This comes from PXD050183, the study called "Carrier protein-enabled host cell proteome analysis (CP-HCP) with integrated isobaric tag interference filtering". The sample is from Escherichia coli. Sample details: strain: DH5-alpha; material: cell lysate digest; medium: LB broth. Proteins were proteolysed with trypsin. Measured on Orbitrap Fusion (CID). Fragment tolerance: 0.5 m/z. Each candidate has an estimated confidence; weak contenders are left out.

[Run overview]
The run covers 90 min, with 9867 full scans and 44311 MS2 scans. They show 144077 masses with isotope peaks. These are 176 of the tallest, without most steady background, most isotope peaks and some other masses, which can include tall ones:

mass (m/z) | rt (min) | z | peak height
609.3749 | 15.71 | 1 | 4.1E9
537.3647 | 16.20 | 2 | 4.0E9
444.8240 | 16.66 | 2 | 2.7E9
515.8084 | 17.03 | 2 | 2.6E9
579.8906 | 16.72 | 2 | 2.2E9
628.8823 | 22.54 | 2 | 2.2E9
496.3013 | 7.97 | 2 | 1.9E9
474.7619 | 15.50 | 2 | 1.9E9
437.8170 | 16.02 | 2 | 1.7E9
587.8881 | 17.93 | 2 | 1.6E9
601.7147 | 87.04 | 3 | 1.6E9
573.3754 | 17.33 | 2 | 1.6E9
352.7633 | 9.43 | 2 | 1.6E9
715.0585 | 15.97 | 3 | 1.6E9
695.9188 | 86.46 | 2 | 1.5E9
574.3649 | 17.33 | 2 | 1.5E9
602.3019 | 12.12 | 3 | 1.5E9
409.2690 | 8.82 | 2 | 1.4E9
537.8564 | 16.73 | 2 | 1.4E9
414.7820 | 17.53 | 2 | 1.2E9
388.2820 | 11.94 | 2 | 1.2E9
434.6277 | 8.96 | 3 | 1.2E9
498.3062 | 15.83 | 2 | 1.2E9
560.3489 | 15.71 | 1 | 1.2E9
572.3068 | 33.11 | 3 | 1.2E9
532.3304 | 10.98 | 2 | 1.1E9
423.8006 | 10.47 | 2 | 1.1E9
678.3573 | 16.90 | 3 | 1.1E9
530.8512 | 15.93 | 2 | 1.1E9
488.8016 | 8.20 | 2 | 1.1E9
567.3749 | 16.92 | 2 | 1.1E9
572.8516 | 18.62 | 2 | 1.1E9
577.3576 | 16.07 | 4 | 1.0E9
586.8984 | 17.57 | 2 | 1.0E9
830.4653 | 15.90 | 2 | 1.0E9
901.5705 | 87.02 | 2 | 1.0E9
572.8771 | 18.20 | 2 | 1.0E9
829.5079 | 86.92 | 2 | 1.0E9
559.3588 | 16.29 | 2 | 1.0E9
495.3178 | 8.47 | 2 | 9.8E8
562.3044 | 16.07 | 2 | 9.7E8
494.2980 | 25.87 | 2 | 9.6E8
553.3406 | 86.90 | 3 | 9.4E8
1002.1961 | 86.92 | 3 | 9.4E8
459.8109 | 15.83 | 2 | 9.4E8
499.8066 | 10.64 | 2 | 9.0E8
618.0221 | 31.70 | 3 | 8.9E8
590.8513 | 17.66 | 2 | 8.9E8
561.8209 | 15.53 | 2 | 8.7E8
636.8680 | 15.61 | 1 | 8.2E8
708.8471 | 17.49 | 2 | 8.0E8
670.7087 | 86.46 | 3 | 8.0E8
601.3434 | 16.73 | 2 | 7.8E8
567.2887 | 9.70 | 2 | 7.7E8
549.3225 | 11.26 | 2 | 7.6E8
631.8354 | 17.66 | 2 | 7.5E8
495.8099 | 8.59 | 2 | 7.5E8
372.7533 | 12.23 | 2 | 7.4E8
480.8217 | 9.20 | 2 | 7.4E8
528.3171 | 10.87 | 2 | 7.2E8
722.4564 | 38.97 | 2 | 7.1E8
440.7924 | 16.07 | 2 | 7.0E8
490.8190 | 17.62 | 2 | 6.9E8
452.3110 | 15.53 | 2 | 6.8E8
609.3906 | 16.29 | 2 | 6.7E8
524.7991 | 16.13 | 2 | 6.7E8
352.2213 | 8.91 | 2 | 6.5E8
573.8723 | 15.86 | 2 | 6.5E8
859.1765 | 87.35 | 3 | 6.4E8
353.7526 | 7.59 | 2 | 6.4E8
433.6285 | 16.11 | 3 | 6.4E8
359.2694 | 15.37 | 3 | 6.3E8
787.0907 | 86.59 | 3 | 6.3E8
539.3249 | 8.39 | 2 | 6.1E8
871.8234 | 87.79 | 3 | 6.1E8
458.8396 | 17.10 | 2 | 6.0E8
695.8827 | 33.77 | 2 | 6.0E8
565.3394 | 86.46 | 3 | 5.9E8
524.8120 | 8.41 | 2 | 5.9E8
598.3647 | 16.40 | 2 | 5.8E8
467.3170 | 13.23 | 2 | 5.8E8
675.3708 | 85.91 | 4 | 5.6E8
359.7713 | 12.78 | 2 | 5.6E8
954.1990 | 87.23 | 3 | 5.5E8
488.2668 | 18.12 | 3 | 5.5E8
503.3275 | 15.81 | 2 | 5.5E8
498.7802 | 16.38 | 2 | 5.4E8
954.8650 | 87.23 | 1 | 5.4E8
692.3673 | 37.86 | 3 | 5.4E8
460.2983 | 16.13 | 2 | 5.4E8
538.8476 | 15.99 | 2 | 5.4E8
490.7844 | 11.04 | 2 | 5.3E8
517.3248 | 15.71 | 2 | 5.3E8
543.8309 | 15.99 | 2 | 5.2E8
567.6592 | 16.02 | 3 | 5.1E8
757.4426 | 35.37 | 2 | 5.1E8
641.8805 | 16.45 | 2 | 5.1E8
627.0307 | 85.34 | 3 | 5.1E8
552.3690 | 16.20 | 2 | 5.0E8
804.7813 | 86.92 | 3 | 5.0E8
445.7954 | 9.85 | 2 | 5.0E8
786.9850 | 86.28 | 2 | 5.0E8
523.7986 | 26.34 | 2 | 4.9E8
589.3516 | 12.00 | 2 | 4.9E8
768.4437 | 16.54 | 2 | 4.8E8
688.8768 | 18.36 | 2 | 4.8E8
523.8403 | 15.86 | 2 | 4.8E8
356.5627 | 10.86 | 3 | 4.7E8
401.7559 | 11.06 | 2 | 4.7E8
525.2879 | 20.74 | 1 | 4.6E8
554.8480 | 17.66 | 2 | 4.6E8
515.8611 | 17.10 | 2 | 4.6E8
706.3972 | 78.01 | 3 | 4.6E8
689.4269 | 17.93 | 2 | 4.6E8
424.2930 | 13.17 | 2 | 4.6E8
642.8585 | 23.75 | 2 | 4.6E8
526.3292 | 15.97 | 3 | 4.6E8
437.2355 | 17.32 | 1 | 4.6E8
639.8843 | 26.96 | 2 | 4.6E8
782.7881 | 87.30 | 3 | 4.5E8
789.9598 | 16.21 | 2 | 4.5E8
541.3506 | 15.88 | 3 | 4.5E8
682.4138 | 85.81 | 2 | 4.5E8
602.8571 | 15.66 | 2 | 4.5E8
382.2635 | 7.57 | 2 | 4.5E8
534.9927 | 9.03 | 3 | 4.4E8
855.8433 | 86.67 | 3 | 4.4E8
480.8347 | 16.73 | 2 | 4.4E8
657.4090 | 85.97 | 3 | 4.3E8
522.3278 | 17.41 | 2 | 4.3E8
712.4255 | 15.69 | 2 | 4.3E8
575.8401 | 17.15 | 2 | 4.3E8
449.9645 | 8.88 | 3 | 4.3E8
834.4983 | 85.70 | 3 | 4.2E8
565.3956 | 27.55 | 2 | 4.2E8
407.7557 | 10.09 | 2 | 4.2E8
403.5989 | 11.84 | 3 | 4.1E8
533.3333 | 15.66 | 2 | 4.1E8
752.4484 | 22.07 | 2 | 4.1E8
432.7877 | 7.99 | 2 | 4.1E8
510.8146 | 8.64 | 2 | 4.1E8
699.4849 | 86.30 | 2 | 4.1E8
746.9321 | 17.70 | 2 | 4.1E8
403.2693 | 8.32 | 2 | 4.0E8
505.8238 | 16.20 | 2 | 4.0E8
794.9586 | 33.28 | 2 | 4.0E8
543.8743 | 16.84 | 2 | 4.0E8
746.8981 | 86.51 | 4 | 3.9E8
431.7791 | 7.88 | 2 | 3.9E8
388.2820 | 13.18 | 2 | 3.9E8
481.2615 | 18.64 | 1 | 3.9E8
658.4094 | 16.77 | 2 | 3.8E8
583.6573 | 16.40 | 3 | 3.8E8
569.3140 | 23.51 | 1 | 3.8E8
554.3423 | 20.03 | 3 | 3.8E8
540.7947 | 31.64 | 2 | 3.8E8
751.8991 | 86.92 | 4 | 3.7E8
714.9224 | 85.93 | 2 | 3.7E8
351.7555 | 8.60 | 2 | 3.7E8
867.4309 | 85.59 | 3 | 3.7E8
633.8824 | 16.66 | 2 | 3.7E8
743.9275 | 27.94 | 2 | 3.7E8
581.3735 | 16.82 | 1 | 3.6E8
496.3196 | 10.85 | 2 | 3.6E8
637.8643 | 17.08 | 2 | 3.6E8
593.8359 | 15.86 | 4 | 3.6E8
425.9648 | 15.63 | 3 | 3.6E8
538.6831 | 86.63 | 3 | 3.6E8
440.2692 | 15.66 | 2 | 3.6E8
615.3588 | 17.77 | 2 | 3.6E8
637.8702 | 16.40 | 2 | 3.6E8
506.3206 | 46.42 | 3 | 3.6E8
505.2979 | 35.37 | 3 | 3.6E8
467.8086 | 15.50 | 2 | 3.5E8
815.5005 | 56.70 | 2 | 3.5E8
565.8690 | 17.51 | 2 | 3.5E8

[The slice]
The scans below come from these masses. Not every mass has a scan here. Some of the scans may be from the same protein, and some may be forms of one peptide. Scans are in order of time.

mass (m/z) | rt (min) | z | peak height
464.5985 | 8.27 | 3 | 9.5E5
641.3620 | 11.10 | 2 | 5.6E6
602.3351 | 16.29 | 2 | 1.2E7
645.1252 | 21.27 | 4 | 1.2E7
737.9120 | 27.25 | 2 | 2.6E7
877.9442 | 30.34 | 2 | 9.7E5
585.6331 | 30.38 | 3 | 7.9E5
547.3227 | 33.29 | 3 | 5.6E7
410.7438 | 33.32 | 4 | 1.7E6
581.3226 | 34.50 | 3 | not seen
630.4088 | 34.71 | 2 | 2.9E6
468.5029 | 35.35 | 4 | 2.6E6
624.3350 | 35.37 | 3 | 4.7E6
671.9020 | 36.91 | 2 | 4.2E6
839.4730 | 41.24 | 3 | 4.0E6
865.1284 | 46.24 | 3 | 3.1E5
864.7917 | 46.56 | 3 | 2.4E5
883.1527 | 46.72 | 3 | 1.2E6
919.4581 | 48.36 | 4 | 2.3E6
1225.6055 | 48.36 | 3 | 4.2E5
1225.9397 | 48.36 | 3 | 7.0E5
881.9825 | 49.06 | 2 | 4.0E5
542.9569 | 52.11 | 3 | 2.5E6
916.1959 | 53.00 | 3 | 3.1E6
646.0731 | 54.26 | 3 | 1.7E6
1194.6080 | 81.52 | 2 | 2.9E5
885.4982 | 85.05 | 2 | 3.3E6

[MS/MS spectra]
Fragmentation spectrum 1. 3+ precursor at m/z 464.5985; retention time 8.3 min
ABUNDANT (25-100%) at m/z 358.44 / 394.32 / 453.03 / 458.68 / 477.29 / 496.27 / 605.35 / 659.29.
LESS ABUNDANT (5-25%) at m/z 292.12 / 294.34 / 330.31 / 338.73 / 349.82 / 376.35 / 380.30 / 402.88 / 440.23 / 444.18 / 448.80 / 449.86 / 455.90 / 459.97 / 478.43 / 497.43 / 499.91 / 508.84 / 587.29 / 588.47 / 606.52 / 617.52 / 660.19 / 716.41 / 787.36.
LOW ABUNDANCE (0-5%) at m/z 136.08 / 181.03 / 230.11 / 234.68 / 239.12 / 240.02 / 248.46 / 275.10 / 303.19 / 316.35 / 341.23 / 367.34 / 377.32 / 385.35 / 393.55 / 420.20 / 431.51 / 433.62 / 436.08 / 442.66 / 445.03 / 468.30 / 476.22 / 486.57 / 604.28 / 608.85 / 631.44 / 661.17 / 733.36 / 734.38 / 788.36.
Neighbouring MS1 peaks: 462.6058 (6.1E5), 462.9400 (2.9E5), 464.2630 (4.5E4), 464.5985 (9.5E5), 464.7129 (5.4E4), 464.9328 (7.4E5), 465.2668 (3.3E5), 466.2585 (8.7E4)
Ion assignments: y1 +K(+229.16) 376.35; y2 +T 477.29; y3 +Q 605.35; y4 +Q 733.36; y4 2+ 367.34; y5 2+ +Y 448.80; b2 +(+229.16)-EH 496.27; b3 +Y 659.29; b3 2+ 330.31; b4 +Q 787.36; b4 2+ 394.32; y3-H2O 587.29; y4-NH3 716.41; b6-H2O 2+ 499.91; a2 468.30; y5-NH3 2+ or y5-H2O 2+ 440.23; Y immonium 136.08; y1 13C 377.32; y2 13C 478.43; b2 13C 497.43; y3 13C 606.52; b3 13C 660.19; y4 13C 734.38; b4 13C 788.36
Proposed peptides: {"(+229.16)-EHYQQTK(+229.16)": 0.98}

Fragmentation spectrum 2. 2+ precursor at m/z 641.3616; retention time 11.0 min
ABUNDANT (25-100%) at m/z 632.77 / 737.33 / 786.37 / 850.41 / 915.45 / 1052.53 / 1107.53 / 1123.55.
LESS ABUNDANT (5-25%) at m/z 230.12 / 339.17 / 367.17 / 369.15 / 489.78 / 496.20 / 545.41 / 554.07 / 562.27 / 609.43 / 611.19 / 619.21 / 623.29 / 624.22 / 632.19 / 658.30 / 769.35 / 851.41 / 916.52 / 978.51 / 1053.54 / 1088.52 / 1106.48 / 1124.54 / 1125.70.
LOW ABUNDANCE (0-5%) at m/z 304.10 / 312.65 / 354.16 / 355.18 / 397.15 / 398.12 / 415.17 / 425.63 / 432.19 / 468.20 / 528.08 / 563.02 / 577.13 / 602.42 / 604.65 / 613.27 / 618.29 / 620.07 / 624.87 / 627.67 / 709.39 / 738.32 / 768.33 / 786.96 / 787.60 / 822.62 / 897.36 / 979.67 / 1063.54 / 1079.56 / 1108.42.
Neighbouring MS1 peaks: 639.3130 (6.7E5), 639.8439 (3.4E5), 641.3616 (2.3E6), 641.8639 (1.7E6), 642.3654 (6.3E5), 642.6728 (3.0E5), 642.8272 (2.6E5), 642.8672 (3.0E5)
Ion assignments: y2 +ER 304.10; y3 +Q 432.19; y5 +LL 658.30; y6 +Q 786.37; y7 +E 915.45; b1 +(+229.16)-H 367.17; b2 +E 496.20; b3 +Q 624.22; b4 +L 737.33; b4 2+ 369.15; b5 +L 850.41; b6 +Q 978.51; b7 +E 1107.53; y3-NH3 415.17; y6-H2O 768.33; y6-NH3 769.35; y7-H2O 897.36; a1 339.17; a2 468.20; a4 709.39; a7 1079.56; y4 or b7-H2O 2+ 545.41; prec-H2O 2+ 632.19; b4 13C 738.32; b5 13C 851.41; y7 13C 916.52; b6 13C 979.67; b7 13C 1108.42
Proposed peptides: {"(+229.16)-HEQLLQER": 0.99}

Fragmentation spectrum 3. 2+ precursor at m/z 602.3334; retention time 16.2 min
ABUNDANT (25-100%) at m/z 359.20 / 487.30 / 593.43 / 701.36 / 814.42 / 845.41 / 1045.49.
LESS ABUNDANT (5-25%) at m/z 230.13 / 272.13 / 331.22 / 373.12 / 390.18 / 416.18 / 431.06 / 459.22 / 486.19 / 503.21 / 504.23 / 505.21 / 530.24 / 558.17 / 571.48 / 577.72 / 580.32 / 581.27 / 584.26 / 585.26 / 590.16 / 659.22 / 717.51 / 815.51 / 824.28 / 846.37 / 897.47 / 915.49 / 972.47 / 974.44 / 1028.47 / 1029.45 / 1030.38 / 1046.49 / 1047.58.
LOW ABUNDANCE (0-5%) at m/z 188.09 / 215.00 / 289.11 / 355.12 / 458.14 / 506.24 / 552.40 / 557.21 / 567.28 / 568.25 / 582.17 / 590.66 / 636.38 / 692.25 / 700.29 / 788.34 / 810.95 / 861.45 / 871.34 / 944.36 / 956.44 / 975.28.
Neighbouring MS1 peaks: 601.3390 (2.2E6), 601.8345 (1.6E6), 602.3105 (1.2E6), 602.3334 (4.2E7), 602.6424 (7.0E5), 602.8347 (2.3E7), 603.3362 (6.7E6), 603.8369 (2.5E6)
Ion assignments: y3 +GGR 289.11; y4 +T 390.18; y5 +L 503.21; y7 +DV 717.51; y8 +A 788.34; y9 +G 845.41; b1 +(+229.16)-E 359.20; b2 +G 416.18; b3 +A 487.30; b5 +DV 701.36; b6 +L 814.42; b7 +T 915.49; b8 +G 972.47; b9 +G 1029.45; y3-NH3 272.13; y4-NH3 373.12; y5-NH3 486.19; y7-NH3 700.29; b4-H2O 584.26; b7-H2O 897.47; a1 331.22; a3 459.22; prec-H2O 2+ 593.43; b6 13C 815.51; y9 13C 846.37; b9 13C 1030.38
Proposed peptides: {"(+229.16)-EGADVLTGGR": 0.99}

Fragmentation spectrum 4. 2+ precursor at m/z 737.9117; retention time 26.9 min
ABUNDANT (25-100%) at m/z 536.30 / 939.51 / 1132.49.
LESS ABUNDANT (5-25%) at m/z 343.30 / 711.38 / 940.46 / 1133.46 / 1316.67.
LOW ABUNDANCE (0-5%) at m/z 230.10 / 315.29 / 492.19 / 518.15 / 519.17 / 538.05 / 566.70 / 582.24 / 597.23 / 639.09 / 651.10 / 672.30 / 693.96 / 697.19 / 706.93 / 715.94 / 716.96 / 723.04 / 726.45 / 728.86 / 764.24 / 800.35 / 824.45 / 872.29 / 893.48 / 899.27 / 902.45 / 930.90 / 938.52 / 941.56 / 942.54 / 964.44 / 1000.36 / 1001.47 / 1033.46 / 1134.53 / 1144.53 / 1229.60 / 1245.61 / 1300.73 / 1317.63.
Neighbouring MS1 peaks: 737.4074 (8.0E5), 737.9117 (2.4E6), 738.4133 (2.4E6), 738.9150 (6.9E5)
Ion assignments: y4 536.30; y6 +ID 764.24; y10 1132.49; b1 +(+229.16)-L 343.30; b5 711.38; b6 +I 824.45; b7 +D 939.51; y4-NH3 519.17; a1 315.29; prec-H2O 2+ 728.86; b7 13C 940.46; y10 13C 1133.46
Proposed peptides: {"(+229.16)-LPAAEIDPTYR": 0.99}

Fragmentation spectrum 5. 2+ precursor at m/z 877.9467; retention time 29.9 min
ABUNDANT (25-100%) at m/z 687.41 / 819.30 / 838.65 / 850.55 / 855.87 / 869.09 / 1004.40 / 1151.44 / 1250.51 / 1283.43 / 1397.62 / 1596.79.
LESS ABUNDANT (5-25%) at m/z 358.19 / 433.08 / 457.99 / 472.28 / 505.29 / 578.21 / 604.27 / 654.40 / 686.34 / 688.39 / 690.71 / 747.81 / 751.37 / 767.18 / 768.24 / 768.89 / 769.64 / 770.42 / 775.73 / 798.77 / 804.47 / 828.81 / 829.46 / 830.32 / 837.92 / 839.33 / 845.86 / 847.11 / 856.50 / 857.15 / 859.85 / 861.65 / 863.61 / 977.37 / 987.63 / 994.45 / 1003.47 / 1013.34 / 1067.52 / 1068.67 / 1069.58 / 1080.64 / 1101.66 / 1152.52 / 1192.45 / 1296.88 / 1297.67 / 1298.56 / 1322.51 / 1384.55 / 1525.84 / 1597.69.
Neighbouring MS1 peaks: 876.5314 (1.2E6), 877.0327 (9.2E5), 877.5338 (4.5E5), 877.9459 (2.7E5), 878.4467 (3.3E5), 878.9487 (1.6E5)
Ion assignments: y4 472.28; y9 1004.40; y10 +F 1151.44; y11 +V 1250.51; y12 +F 1397.62; b1 +(+229.16)-Q 358.19; b2 +F 505.29; b3 +V 604.27; b4 +F 751.37; b7 +GGE 994.45; b9 +C(+57.02)E 1283.43; b10 +T 1384.55; b7-NH3 977.37; prec-H2O 2+ 869.09; y10 13C 1152.52
Proposed peptides: {"(+229.16)-QFVFGGEC(+57.02)ETPVR": 0.99}

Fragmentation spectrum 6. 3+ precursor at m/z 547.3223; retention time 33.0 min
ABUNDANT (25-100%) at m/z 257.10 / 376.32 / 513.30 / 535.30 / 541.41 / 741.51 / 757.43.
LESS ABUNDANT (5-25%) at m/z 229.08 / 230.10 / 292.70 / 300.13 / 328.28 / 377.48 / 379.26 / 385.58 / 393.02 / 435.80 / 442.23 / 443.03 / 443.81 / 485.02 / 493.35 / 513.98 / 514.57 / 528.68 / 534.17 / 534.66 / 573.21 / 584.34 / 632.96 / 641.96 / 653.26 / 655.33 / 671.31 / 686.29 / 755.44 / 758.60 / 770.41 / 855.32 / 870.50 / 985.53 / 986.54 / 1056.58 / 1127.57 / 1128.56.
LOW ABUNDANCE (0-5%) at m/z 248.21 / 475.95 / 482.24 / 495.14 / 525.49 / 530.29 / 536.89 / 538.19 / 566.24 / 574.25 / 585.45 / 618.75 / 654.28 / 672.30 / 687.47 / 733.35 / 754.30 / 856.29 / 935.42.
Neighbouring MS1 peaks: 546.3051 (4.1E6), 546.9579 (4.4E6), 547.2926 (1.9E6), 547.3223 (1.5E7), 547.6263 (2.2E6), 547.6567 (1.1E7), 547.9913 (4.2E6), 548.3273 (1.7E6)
Ion assignments: y1 +K(+229.16) 376.32; y2 +H 513.30; y2 2+ 257.10; y3 +A 584.34; y3 2+ 292.70; y4 +A 655.33; y4 2+ 328.28; y5 +D 770.41; y6 2+ +L 442.23; y8 2+ +LA 534.17; b3 +(+229.16)-DID 573.21; b4 +L 686.29; b5 +A 757.43; b5 2+ 379.26; b6 +L 870.50; b6 2+ 435.80; b7 +D 985.53; b7 2+ 493.35; b8 +A 1056.58; b8 2+ 528.68; b9 +A 1127.57; b10 2+ +H 632.96; prec-H2O 3+ 541.41; y1 13C 377.48; b3 13C 574.25; y3 13C 585.45; b4 13C 687.47; b5 13C 758.60; b7 13C 986.54; b9 13C 1128.56
Proposed peptides: {"(+229.16)-DIDLALDAAHK(+229.16)": 0.99}

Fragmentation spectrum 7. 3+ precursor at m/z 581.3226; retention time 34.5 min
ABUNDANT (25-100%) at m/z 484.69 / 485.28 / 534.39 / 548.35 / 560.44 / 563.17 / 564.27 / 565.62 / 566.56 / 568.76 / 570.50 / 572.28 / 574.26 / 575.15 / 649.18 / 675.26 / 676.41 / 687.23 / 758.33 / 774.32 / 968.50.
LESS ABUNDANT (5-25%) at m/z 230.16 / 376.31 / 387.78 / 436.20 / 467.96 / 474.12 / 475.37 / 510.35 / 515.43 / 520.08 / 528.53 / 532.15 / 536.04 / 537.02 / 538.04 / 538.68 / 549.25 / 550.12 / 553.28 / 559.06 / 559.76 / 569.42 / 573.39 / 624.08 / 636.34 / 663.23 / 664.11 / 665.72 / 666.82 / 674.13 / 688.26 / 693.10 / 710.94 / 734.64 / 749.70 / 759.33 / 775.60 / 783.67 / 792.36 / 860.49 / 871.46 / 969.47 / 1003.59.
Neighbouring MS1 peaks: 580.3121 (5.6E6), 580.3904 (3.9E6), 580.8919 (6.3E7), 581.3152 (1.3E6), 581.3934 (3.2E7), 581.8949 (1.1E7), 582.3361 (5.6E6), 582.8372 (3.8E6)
Ion assignments: y3 2+ +HFR 230.16; y4 +D 574.26; y5 +I 687.23; y6 +A 758.33; y8 +PL 968.50; y8 2+ 484.69; y9 2+ +V 534.39; b5 675.26; b6 +V 774.32; b9 2+ +PLA 528.53; b12 2+ +IDH 710.94; y7 2+ or b7 2+ 436.20; y7 or b7 871.46; b5 13C 676.41; y6 13C 759.33; y8 13C 969.47
Proposed peptides: {"(+229.16)-TSAADVPLAIDHFR": 0.99}

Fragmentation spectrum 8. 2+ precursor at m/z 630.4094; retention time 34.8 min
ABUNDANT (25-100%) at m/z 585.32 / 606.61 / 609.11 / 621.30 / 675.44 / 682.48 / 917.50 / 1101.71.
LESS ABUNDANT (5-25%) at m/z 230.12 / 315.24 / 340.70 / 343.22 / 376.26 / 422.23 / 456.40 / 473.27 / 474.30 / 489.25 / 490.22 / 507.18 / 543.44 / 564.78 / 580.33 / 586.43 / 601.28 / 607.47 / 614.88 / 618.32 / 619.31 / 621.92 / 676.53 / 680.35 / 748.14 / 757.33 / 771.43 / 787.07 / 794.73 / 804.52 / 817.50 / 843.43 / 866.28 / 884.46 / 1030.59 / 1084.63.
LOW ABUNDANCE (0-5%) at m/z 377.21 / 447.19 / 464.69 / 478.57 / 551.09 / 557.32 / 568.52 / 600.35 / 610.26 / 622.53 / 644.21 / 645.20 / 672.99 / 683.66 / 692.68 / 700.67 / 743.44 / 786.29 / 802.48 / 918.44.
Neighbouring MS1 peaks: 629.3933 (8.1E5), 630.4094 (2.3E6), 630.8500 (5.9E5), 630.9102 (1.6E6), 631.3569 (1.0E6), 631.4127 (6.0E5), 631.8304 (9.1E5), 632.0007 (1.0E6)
Ion assignments: y1 +K(+229.16) 376.26; y2 +L 489.25; y3 +E 618.32; y4 +G 675.44; y5 +E 804.52; y6 +L 917.50; b1 +(+229.16)-L 343.22; b2 +L 456.40; b3 +E 585.32; b5 +GE 771.43; b6 +L 884.46; y3-H2O 600.35; y3-NH3 601.28; a1 315.24; a3 557.32; a5 743.44; prec-H2O 2+ 621.30; y1 13C 377.21; y2 13C 490.22; b3 13C 586.43; y4 13C 676.53; y6 13C 918.44
Proposed peptides: {"(+229.16)-LLEGELK(+229.16)": 0.99}

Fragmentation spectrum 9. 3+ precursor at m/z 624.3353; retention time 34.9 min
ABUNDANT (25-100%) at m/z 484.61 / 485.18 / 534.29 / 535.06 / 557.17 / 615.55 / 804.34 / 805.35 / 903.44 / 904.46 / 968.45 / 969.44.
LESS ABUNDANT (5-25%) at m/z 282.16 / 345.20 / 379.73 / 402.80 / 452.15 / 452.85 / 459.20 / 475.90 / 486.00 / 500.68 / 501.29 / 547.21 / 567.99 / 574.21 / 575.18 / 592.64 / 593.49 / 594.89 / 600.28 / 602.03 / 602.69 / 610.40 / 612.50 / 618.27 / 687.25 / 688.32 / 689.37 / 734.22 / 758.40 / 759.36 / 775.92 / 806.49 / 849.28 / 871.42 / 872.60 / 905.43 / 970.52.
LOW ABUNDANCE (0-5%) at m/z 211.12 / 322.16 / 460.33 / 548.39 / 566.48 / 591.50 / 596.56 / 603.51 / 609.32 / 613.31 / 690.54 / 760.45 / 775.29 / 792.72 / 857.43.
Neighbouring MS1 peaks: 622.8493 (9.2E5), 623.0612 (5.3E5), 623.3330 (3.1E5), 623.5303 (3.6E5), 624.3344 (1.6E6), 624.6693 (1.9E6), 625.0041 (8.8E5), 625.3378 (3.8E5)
Relative to scan 7, this peptide measures about 129.04 Da heavier. The peaks in common include that scan's y4, y5, y6, y8, y8 2+ and y9 2+. Shifted by that mass, divided by the ion's charge: scan 7's b5 to 804.34 (b6 here), b6 to 903.44 (b7 here), b12 2+ to 775.29 (b13 2+ here).
Ion assignments: y2 +FR 322.16; y3 +H 459.20; y4 +D 574.21; y5 +I 687.25; y6 +A 758.40; y6 2+ 379.73; y7 +L 871.42; y8 +P 968.45; y8 2+ 484.61; y9 2+ +V 534.29; b3 +(+229.16)-ETS 547.21; b4 +A 618.27; b5 2+ +A 345.20; b6 +D 804.34; b7 +V 903.44; b7 2+ 452.15; b8 2+ +P 500.68; b9 2+ +L 557.17; b13 2+ 775.29; b14 2+ +F 849.28; b4-H2O 600.28; b6 13C 805.35; b7 13C 904.46; y8 13C 969.44
Proposed peptides: {"(+229.16)-ETSAADVPLAIDHFR": 0.99}

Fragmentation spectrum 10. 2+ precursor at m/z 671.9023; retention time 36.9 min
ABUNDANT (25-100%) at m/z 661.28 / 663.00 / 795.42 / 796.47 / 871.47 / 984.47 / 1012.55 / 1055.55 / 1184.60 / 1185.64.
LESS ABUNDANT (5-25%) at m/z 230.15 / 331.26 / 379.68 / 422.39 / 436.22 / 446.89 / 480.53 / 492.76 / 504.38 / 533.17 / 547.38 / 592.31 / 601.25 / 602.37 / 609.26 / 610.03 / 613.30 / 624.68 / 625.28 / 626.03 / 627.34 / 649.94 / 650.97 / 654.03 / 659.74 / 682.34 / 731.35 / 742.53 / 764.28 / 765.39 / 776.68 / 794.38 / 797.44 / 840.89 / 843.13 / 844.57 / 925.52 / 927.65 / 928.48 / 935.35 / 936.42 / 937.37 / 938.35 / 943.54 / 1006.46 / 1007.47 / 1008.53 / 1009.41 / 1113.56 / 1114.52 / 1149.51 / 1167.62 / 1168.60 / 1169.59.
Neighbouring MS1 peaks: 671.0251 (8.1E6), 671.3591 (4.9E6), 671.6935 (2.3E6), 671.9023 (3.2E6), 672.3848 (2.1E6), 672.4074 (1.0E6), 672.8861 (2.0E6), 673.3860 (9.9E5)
Ion assignments: y6 682.34; y7 +N 796.47; y8 +E 925.52; y9 +S 1012.55; b1 +(+229.16)-T 331.26; b3 +SE 547.38; b4 +N 661.28; b6 +PL 871.47; b7 +L 984.47; b8 +A 1055.55; b9 +L 1168.60; prec-H2O 2+ 663.00; y7 13C 797.44; b9 13C 1169.59
Proposed peptides: {"(+229.16)-TSENPLLALR": 0.99}

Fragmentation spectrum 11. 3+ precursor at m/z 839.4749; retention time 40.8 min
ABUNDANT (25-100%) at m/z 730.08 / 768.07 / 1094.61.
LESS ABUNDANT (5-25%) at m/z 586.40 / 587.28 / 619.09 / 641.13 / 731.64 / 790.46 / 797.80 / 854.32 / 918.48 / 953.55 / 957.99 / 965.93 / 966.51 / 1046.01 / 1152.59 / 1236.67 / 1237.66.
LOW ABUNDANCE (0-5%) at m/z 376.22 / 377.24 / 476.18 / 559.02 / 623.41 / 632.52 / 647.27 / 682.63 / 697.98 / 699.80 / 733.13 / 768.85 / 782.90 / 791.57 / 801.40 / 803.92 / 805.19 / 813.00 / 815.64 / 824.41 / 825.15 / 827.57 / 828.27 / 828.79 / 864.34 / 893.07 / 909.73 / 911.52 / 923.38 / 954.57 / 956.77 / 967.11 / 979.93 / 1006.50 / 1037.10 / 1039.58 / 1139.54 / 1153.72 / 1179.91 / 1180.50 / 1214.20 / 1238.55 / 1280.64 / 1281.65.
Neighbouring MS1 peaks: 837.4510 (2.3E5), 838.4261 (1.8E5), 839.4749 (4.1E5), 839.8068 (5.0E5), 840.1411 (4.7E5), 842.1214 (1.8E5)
Ion assignments: y1 +K(+229.16) 376.22; y3 +PL 586.40; y5 +GF 790.46; y8 +GEY 1139.54; y9 +P 1236.67; y9 2+ 619.09; y10 2+ +K(+229.16) 797.80; y11 2+ +I 854.32; y12 2+ +Q 918.48; y15 2+ +PSA 1046.01; y16 2+ +P 1094.61; y16 3+ 730.08; y17 3+ +N 768.07; b9 923.38; b10 +K(+229.16) 1280.64; b10 2+ 641.13; y6 or y13 2+ 953.55; y3 13C 587.28; y5 13C 791.57; y9 13C 1237.66; b10 13C 1281.65
Proposed peptides: {"TNNPPSAQIK(+229.16)PGEYGFPLK(+229.16)": 0.99}

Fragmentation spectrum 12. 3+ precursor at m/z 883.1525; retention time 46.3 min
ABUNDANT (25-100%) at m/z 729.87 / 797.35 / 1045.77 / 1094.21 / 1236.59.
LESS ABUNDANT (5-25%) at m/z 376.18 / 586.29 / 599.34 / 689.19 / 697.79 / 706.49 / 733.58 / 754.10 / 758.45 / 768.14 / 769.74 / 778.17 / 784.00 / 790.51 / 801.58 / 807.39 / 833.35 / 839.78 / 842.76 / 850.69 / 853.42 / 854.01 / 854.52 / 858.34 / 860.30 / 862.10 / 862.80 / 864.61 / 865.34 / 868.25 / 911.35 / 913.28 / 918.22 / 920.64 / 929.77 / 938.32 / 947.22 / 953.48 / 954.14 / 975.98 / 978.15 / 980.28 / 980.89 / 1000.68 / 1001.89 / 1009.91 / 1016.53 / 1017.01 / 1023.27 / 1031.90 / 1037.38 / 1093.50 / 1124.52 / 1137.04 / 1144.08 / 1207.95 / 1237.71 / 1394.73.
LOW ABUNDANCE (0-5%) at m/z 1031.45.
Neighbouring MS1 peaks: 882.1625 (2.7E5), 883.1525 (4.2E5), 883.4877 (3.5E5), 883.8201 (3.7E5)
Against scan 11, the neutral mass is about 131.03 Da heavier. Shared peaks include scan 11's y9, y10 2+, y11 2+, y12 2+, y15 2+, y16 2+, y16 3+ and y17 3+. Shifted by that mass, divided by the ion's charge: scan 11's b10 2+ to 706.49 (b11 2+ here).
Ion assignments: y1 +K(+229.16) 376.18; y3 +PL 586.29; y4 +F 733.58; y5 +G 790.51; y6 +Y 953.48; y9 +PGE 1236.59; y10 2+ +K(+229.16) 797.35; y11 2+ +I 854.01; y12 2+ +Q 918.22; y15 2+ +PSA 1045.77; y16 2+ +P 1094.21; y16 3+ 729.87; y17 3+ +N 768.14; b11 2+ 706.49; b17 2+ 1031.90; b10-NH3 or y15-NH3 2+ 1037.38; y9 13C 1237.71
Proposed peptides: {"MTNNPPSAQIK(+229.16)PGEYGFPLK(+229.16)": 0.99}

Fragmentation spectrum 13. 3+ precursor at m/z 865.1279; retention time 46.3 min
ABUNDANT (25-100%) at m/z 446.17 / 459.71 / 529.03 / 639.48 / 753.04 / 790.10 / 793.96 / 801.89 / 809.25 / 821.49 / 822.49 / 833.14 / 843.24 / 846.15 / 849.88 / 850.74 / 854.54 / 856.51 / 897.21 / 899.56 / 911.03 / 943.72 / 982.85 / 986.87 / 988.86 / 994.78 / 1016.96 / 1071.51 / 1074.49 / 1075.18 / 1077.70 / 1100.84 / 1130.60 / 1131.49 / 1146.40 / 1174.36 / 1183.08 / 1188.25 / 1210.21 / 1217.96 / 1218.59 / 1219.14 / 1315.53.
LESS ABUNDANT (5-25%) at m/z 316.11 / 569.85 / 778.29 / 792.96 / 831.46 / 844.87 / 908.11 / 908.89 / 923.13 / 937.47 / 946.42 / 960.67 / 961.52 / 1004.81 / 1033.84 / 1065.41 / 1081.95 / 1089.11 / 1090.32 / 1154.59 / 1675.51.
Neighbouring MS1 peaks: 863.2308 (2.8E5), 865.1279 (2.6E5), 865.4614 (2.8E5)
Ion assignments: y4 446.17; y6 2+ +K(+229.16)D 459.71; y9 2+ +PFD 639.48; y13 2+ 846.15; y17 2+ 1090.32; b3 +(+229.16)-NAN 529.03; b8 1131.49; b13 1675.51; b14 2+ +K(+229.16) 1016.96; b15 2+ +D 1074.49; b17 2+ +LS 1174.36; b18 2+ +A 1210.21; b15-H2O 2+ 1065.41; a1 or y3-NH3 316.11
Proposed peptides: {"(+229.16)-NANSTWLN(+0.98)GQPFDK(+229.16)DLSAR": 0.65, "(+229.16)-NANSTWLNGQPFDK(+229.16)DLSAR isolated at M+1": 0.10, "(+229.16)-NANSTWLNGQ(+0.98)PFDK(+229.16)DLSAR": 0.05}
Deamidation and a 13C precursor both add about 1 Da.

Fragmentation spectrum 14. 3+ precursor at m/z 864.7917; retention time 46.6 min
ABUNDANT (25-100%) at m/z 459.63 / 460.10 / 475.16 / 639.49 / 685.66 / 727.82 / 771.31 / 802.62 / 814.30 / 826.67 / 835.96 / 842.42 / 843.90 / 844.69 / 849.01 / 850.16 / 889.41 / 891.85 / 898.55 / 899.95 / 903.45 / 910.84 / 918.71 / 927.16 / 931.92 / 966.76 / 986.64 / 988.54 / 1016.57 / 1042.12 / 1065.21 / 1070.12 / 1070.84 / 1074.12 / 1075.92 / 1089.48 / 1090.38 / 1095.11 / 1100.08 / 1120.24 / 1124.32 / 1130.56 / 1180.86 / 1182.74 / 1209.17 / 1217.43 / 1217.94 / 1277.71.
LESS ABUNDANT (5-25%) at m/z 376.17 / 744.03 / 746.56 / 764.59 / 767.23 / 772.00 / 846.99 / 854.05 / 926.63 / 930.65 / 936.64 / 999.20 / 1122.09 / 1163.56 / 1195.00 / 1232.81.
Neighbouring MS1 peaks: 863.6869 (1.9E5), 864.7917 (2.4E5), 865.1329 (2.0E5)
Ion assignments: y6 918.71; y6 2+ 460.10; y8 +FD 1180.86; y9 +P 1277.71; y9 2+ 639.49; y17 2+ 1089.48; b6 903.45; b15 2+ 1074.12; y8-NH3 1163.56; b7 or b14 2+ 1016.57; b8 or b16 2+ 1130.56
Proposed peptides: {"(+229.16)-NANSTWLNGQPFDK(+229.16)DLSAR": 0.70}

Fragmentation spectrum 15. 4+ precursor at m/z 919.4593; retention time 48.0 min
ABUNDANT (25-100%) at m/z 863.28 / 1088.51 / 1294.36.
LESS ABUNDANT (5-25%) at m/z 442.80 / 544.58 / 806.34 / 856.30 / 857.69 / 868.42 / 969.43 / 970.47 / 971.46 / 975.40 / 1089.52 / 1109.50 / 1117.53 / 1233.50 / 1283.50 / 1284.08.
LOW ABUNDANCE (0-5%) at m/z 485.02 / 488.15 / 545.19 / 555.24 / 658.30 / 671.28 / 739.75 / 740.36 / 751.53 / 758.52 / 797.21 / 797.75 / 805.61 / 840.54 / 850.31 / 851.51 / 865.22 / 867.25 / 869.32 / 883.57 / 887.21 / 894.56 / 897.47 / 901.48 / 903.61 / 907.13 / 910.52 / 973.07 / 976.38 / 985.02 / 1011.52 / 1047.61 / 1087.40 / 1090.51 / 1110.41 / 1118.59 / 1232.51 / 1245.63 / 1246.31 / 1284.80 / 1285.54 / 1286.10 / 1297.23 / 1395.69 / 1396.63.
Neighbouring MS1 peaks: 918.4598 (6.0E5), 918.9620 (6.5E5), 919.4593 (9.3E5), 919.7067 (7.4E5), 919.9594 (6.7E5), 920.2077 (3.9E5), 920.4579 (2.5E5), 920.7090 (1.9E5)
Ion assignments: y5 897.47; y7 +PD 1109.50; y16 2+ 1245.63; y17 2+ +P 1294.36; y17 3+ 863.28; b4 671.28; b7 +SC(+57.02)G 975.40; b8 +L 1088.51; b11 +PPI 1395.69; b5-H2O 740.36; b7 13C 976.38; b8 13C 1089.52; y7 13C 1110.41
Proposed peptides: {"(+229.16)-DTPQSC(+57.02)GLPPIEEYK(+229.16)NDYPDDYNEK(+229.16)": 0.90}

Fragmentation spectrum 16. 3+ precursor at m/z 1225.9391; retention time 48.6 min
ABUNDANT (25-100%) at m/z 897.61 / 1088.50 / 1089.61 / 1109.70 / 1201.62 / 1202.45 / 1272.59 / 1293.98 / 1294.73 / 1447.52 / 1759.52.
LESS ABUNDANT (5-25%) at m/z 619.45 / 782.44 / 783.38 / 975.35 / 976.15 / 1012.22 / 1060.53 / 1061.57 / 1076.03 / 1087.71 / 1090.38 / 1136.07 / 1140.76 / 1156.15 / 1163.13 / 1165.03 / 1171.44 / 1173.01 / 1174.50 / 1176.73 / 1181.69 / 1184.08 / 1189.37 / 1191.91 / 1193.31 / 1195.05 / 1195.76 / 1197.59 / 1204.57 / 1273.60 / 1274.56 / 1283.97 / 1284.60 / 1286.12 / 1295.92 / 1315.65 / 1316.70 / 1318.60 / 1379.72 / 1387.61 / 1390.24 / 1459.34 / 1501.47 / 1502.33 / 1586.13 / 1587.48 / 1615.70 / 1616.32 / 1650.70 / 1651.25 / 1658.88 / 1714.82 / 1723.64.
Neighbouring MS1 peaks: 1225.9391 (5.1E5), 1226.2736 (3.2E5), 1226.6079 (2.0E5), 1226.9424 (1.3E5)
Against scan 15, this peptide measures about 0.99 Da heavier. Recurring here: that scan's b7, b8, y5, y7 and y17 2+.
Ion assignments: y3 +NEK(+229.16) 619.45; y4 +Y 782.44; y5 +D 897.61; y7 +PD 1109.70; y8 +Y 1272.59; y9 +D 1387.61; y12 2+ +YK(+229.16)N(+0.98) 1012.22; y15 2+ +IEE 1197.59; y17 2+ +PP 1294.73; y19 2+ +GL 1379.72; y23 2+ 1615.70; b7 975.35; b8 +L 1088.50; b15 2+ 1087.71; b17 2+ +N(+0.98)D 1202.45; b18 2+ +Y 1283.97; b20 2+ +PD 1390.24; b21 2+ +D 1447.52; b23 2+ +YN 1586.13; b24 2+ +E 1650.70; b16-H2O 2+ 1136.07; a8 1060.53; y4 13C 783.38; b8 13C 1089.61; y8 13C 1273.60
Proposed peptides: {"(+229.16)-DTPQSC(+57.02)GLPPIEEYK(+229.16)N(+0.98)DYPDDYNEK(+229.16)": 0.70}

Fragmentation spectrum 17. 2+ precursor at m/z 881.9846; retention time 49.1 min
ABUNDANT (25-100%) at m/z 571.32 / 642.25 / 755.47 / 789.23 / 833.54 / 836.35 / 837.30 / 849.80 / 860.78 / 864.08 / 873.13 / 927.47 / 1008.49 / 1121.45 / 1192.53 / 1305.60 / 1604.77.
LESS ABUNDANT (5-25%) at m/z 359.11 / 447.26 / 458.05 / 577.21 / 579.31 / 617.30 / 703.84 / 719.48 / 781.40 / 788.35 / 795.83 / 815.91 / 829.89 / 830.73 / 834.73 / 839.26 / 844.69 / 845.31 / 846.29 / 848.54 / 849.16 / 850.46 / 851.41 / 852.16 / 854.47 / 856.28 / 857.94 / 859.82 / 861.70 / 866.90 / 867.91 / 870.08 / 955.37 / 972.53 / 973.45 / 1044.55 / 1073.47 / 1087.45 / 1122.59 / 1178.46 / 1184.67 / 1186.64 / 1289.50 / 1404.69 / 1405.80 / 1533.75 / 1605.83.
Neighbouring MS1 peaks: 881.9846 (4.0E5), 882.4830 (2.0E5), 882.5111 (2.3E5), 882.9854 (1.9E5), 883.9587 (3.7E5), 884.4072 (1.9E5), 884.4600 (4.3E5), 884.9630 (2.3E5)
Ion assignments: y4 579.31; y7 +AGE 836.35; y9 +GD 1008.49; y10 +L 1121.45; y11 +A 1192.53; y12 +I 1305.60; y13 +V 1404.69; b1 +(+229.16)-E 359.11; b3 +VI 571.32; b4 +A 642.25; b5 +L 755.47; b7 +GD 927.47; b10 +AGE 1184.67; prec-H2O 2+ 873.13; y7 13C 837.30; y13 13C 1405.80
Proposed peptides: {"(+229.16)-EVIALGDAGEQLYR": 0.99}

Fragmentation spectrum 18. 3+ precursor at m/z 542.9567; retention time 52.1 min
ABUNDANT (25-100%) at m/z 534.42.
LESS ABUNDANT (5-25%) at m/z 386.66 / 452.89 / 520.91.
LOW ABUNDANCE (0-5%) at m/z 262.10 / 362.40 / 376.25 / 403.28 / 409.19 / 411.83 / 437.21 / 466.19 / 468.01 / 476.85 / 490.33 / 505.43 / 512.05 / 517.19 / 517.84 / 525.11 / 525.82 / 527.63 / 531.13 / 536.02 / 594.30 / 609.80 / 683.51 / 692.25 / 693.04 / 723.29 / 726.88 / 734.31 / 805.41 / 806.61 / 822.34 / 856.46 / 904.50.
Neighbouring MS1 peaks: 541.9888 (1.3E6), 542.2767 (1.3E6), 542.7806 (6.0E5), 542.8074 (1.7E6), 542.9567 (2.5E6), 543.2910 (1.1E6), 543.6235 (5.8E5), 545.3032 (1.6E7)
Ion assignments: y4 466.19; y5 +Q 594.30; y6 +E 723.29; y7 +V 822.34; y7 2+ 411.83; b5 805.41; b6 +V 904.50; b6 2+ 452.89; b7 2+ +E 517.19; b9 2+ +QG 609.80; b10 2+ +F 683.51
Proposed peptides: {"(+229.16)-AMPYLVEQGFSR": 0.90}

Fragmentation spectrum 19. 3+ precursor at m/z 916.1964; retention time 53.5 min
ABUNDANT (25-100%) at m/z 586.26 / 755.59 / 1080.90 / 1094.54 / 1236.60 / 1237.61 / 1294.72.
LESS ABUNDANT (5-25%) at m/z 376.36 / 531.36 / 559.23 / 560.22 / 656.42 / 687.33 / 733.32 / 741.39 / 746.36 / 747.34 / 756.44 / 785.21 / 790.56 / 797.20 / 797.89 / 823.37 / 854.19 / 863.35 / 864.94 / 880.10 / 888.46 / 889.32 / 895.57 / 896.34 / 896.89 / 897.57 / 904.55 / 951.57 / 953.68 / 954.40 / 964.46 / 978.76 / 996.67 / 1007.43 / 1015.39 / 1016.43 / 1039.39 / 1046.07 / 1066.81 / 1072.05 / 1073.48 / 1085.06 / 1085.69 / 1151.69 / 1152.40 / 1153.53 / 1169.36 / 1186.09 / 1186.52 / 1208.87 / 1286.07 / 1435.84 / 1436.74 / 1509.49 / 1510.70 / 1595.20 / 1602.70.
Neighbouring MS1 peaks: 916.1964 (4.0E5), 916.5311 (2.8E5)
Against scan 11, this peptide measures about 230.16 Da heavier. Shared peaks include that scan's y1, y3, y5, y9, y11 2+, y15 2+ and y16 2+. Moved by the same mass: that scan's b10 to 1510.70.
Ion assignments: y1 +K(+229.16) 376.36; y3 +PL 586.26; y4 +F 733.32; y5 +G 790.56; y6 +Y 953.68; y9 +PGE 1236.60; y11 2+ +IK(+229.16) 854.19; y13 2+ +AQ(+0.98) 954.40; y15 2+ +PS 1046.07; y16 2+ +P 1094.54; y17 2+ +N 1151.69; y18 2+ +N 1208.87; b3 +(+229.16)-TNN 559.23; b4 +P 656.42; b10 1510.70; b10 2+ 755.59; b13 2+ +PGE 897.57; b15 2+ +YG 1007.43; b16 2+ +F 1080.90; b18 2+ +PL 1186.09; y16-H2O 2+ 1085.69; b6-NH3 823.37; b13-H2O 2+ 888.46; b16-H2O 2+ 1072.05; a3 531.36; b10-H2O 2+ or b10-NH3 2+ 747.34; b3 13C 560.22
Proposed peptides: {"(+229.16)-TNNPPSAQ(+0.98)IK(+229.16)PGEYGFPLK(+229.16)": 0.60, "(+229.16)-TNNPPSAQIK(+229.16)PGEYGFPLK(+229.16) isolated at M+1": 0.20, "(+229.16)-TNN(+0.98)PPSAQIK(+229.16)PGEYGFPLK(+229.16)": 0.10}
Deamidation and a 13C precursor both add about 1 Da.

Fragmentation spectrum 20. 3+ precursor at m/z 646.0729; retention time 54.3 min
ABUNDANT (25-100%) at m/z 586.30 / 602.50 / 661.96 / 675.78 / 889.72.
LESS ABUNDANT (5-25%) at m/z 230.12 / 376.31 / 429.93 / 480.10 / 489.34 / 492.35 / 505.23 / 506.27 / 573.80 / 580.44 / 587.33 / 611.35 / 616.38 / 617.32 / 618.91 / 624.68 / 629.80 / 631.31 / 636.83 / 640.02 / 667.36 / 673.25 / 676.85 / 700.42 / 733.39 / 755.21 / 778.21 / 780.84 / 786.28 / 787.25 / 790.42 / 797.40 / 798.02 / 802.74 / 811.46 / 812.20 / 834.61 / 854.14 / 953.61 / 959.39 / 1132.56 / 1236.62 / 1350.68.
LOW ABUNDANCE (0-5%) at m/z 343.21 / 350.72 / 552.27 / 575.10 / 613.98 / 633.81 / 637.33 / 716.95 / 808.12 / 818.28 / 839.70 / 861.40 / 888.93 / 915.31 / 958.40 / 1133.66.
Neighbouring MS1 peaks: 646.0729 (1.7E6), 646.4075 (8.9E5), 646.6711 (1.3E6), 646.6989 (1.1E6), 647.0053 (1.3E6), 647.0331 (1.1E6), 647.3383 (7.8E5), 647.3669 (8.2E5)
Against scan 11, this peptide measures about 580.21 Da lighter. The peaks in common include scan 11's y1, y3, y5, y9 and y9 2+. Shifted by that mass, divided by the ion's charge: that scan's b9 to 343.21 (b1 here), b10 to 700.42 (b2 here), b10 2+ to 350.72 (b2 2+ here).
Ion assignments: y1 +K(+229.16) 376.31; y2 +L 489.34; y3 +P 586.30; y4 +F 733.39; y5 +G 790.42; y6 +Y 953.61; y9 +PGE 1236.62; y9 2+ 618.91; b1 +(+229.16)-I 343.21; b2 +K(+229.16) 700.42; b2 2+ 350.72; b5 2+ +PGE 492.35; b6 2+ +Y 573.80; b7 2+ +G 602.50; b8 +F 1350.68; b8 2+ 675.78; b10 2+ +PL 780.84; b3 or y10 2+ 797.40; prec-H2O 3+ 640.02; y3 13C 587.33
Proposed peptides: {"(+229.16)-IK(+229.16)PGEYGFPLK(+229.16)": 0.99}

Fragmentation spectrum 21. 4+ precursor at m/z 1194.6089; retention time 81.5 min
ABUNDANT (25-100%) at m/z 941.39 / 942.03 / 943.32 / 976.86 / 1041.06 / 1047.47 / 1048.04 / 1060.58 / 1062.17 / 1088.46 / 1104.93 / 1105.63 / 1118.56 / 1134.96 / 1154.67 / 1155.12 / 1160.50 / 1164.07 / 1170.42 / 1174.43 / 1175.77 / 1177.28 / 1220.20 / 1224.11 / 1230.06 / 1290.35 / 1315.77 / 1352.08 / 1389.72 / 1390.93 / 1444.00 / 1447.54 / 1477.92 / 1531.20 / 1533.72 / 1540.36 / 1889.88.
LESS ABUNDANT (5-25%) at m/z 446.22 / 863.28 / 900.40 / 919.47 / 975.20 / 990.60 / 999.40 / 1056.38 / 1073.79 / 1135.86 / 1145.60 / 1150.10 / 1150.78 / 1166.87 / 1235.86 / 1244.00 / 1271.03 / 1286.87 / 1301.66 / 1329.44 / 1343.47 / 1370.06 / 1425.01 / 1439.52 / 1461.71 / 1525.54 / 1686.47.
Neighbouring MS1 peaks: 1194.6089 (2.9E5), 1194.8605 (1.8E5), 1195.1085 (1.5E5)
Ion assignments: y7 1047.47; y8 +A 1118.56; y12 2+ 941.39; y15 2+ +PDD 1104.93; y17 2+ +DY 1244.00; y25 3+ 1230.06; y31 3+ 1444.00; b2 +(+229.16)-DT 446.22; b7 975.20; b8 +L 1088.46; b20 2+ 1389.72; b21 2+ +D 1447.54; b6-H2O or y6-H2O 900.40
Proposed peptides: {"(+229.16)-DTPQSC(+57.02)GLPPIEEYK(+229.16)NDYPDDYNEK(+229.16)AEQELTAK(+229.16) isolated at M+1": 0.40, "(+229.16)-DTPQSC(+57.02)GLPPIEEYK(+229.16)NDYPDDYN(+0.98)EK(+229.16)AEQELTAK(+229.16)": 0.30, "(+229.16)-DTPQSC(+57.02)GLPPIEEYK(+229.16)N(+0.98)DYPDDYNEK(+229.16)AEQELTAK(+229.16)": 0.15}
Deamidation and a 13C precursor both add about 1 Da.

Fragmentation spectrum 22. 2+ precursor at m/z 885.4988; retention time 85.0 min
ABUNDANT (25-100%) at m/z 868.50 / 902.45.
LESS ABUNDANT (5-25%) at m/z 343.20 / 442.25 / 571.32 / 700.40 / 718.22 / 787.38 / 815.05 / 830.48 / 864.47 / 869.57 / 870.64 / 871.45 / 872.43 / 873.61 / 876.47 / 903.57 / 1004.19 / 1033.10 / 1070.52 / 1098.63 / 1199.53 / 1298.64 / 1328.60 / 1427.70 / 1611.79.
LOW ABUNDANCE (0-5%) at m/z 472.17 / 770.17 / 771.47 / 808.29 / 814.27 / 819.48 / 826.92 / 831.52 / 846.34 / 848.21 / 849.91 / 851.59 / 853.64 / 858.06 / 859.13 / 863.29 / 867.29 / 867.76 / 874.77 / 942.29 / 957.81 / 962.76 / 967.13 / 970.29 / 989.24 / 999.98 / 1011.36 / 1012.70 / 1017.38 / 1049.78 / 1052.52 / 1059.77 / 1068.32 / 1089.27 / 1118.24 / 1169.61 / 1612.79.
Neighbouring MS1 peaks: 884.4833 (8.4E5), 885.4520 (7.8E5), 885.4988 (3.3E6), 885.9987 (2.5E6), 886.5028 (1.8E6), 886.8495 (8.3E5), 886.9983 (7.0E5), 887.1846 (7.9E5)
Ion assignments: y4 472.17; y7 +VAE 771.47; y8 +P 868.50; y10 +SD 1070.52; y11 +E 1199.53; y12 +E 1328.60; y13 +V 1427.70; b1 +(+229.16)-L 343.20; b2 +V 442.25; b3 +E 571.32; b4 +E 700.40; b5 +S 787.38; b6 +D 902.45; b8 +PV 1098.63; b9 +A 1169.61; b10 +E 1298.64; y10-H2O 1052.52; prec-H2O 2+ 876.47; y8 13C 869.57; b6 13C 903.57
Proposed peptides: {"(+229.16)-LVEESDPVAELALR": 0.99}

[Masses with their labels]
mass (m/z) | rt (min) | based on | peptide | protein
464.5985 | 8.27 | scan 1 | (+229.16)-EHYQQTK(+229.16) | aldB
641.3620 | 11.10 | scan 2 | (+229.16)-HEQLLQER | glpT
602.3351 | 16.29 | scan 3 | (+229.16)-EGADVLTGGR | aldB
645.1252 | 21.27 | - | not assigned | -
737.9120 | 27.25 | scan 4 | (+229.16)-LPAAEIDPTYR | glpT
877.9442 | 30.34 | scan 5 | (+229.16)-QFVFGGEC(+57.02)ETPVR | mak
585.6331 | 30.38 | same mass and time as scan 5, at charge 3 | (+229.16)-QFVFGGEC(+57.02)ETPVR | mak
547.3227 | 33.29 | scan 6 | (+229.16)-DIDLALDAAHK(+229.16) | aldB
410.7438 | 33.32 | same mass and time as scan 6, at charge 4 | (+229.16)-DIDLALDAAHK(+229.16) | aldB
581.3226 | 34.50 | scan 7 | (+229.16)-TSAADVPLAIDHFR | aldB
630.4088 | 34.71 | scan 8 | (+229.16)-LLEGELK(+229.16) | aldB
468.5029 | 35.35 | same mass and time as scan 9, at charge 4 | (+229.16)-ETSAADVPLAIDHFR | aldB
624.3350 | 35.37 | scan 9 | (+229.16)-ETSAADVPLAIDHFR | aldB
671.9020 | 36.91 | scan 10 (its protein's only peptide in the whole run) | (+229.16)-TSENPLLALR | pheA (rests on one peptide)
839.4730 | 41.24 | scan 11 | TNNPPSAQIK(+229.16)PGEYGFPLK(+229.16) | aldB
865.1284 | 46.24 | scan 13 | (+229.16)-NANSTWLN(+0.98)GQPFDK(+229.16)DLSAR (uncertain) | mak
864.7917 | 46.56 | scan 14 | (+229.16)-NANSTWLNGQPFDK(+229.16)DLSAR (uncertain) | mak, if the peptide is right
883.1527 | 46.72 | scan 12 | MTNNPPSAQIK(+229.16)PGEYGFPLK(+229.16) | aldB
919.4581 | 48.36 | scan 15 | (+229.16)-DTPQSC(+57.02)GLPPIEEYK(+229.16)NDYPDDYNEK(+229.16) | glpT
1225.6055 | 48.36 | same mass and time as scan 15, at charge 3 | (+229.16)-DTPQSC(+57.02)GLPPIEEYK(+229.16)NDYPDDYNEK(+229.16) | glpT
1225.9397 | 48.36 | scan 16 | (+229.16)-DTPQSC(+57.02)GLPPIEEYK(+229.16)N(+0.98)DYPDDYNEK(+229.16) (uncertain) | glpT, if the peptide is right
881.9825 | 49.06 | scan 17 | (+229.16)-EVIALGDAGEQLYR | mak
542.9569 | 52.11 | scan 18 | (+229.16)-AMPYLVEQGFSR | glpT
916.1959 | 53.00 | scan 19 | (+229.16)-TNNPPSAQ(+0.98)IK(+229.16)PGEYGFPLK(+229.16) (uncertain) | aldB
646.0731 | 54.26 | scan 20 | (+229.16)-IK(+229.16)PGEYGFPLK(+229.16) | aldB
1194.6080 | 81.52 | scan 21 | (+229.16)-DTPQSC(+57.02)GLPPIEEYK(+229.16)NDYPDDYNEK(+229.16)AEQELTAK(+229.16) isolated at M+1 (uncertain) | glpT
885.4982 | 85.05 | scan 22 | (+229.16)-LVEESDPVAELALR | mak

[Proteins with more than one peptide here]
- Scans 1, 3, 6, 7, 8, 9, 11, 12, 19 and 20: 9 peptides of Aldehyde dehydrogenase B (aldB, P37685). These scans cover residues 1-20, 63-73, 118-132, 368-377, 380-386 and 492-498 of its 512 residues.
- Scans 2, 4, 15, 18 and 21: 5 peptides of Glycerol-3-phosphate transporter (glpT, P08194). These scans cover residues 14-24, 51-62, 210-242 and 442-449 of its 452 residues. Scan 16 may belong here too.
- Scans 5, 13, 17 and 22: 4 peptides of Fructokinase (mak, P23917). These scans cover residues 13-26, 77-95, 213-226 and 270-282 of its 302 residues. Scan 14 may belong here too.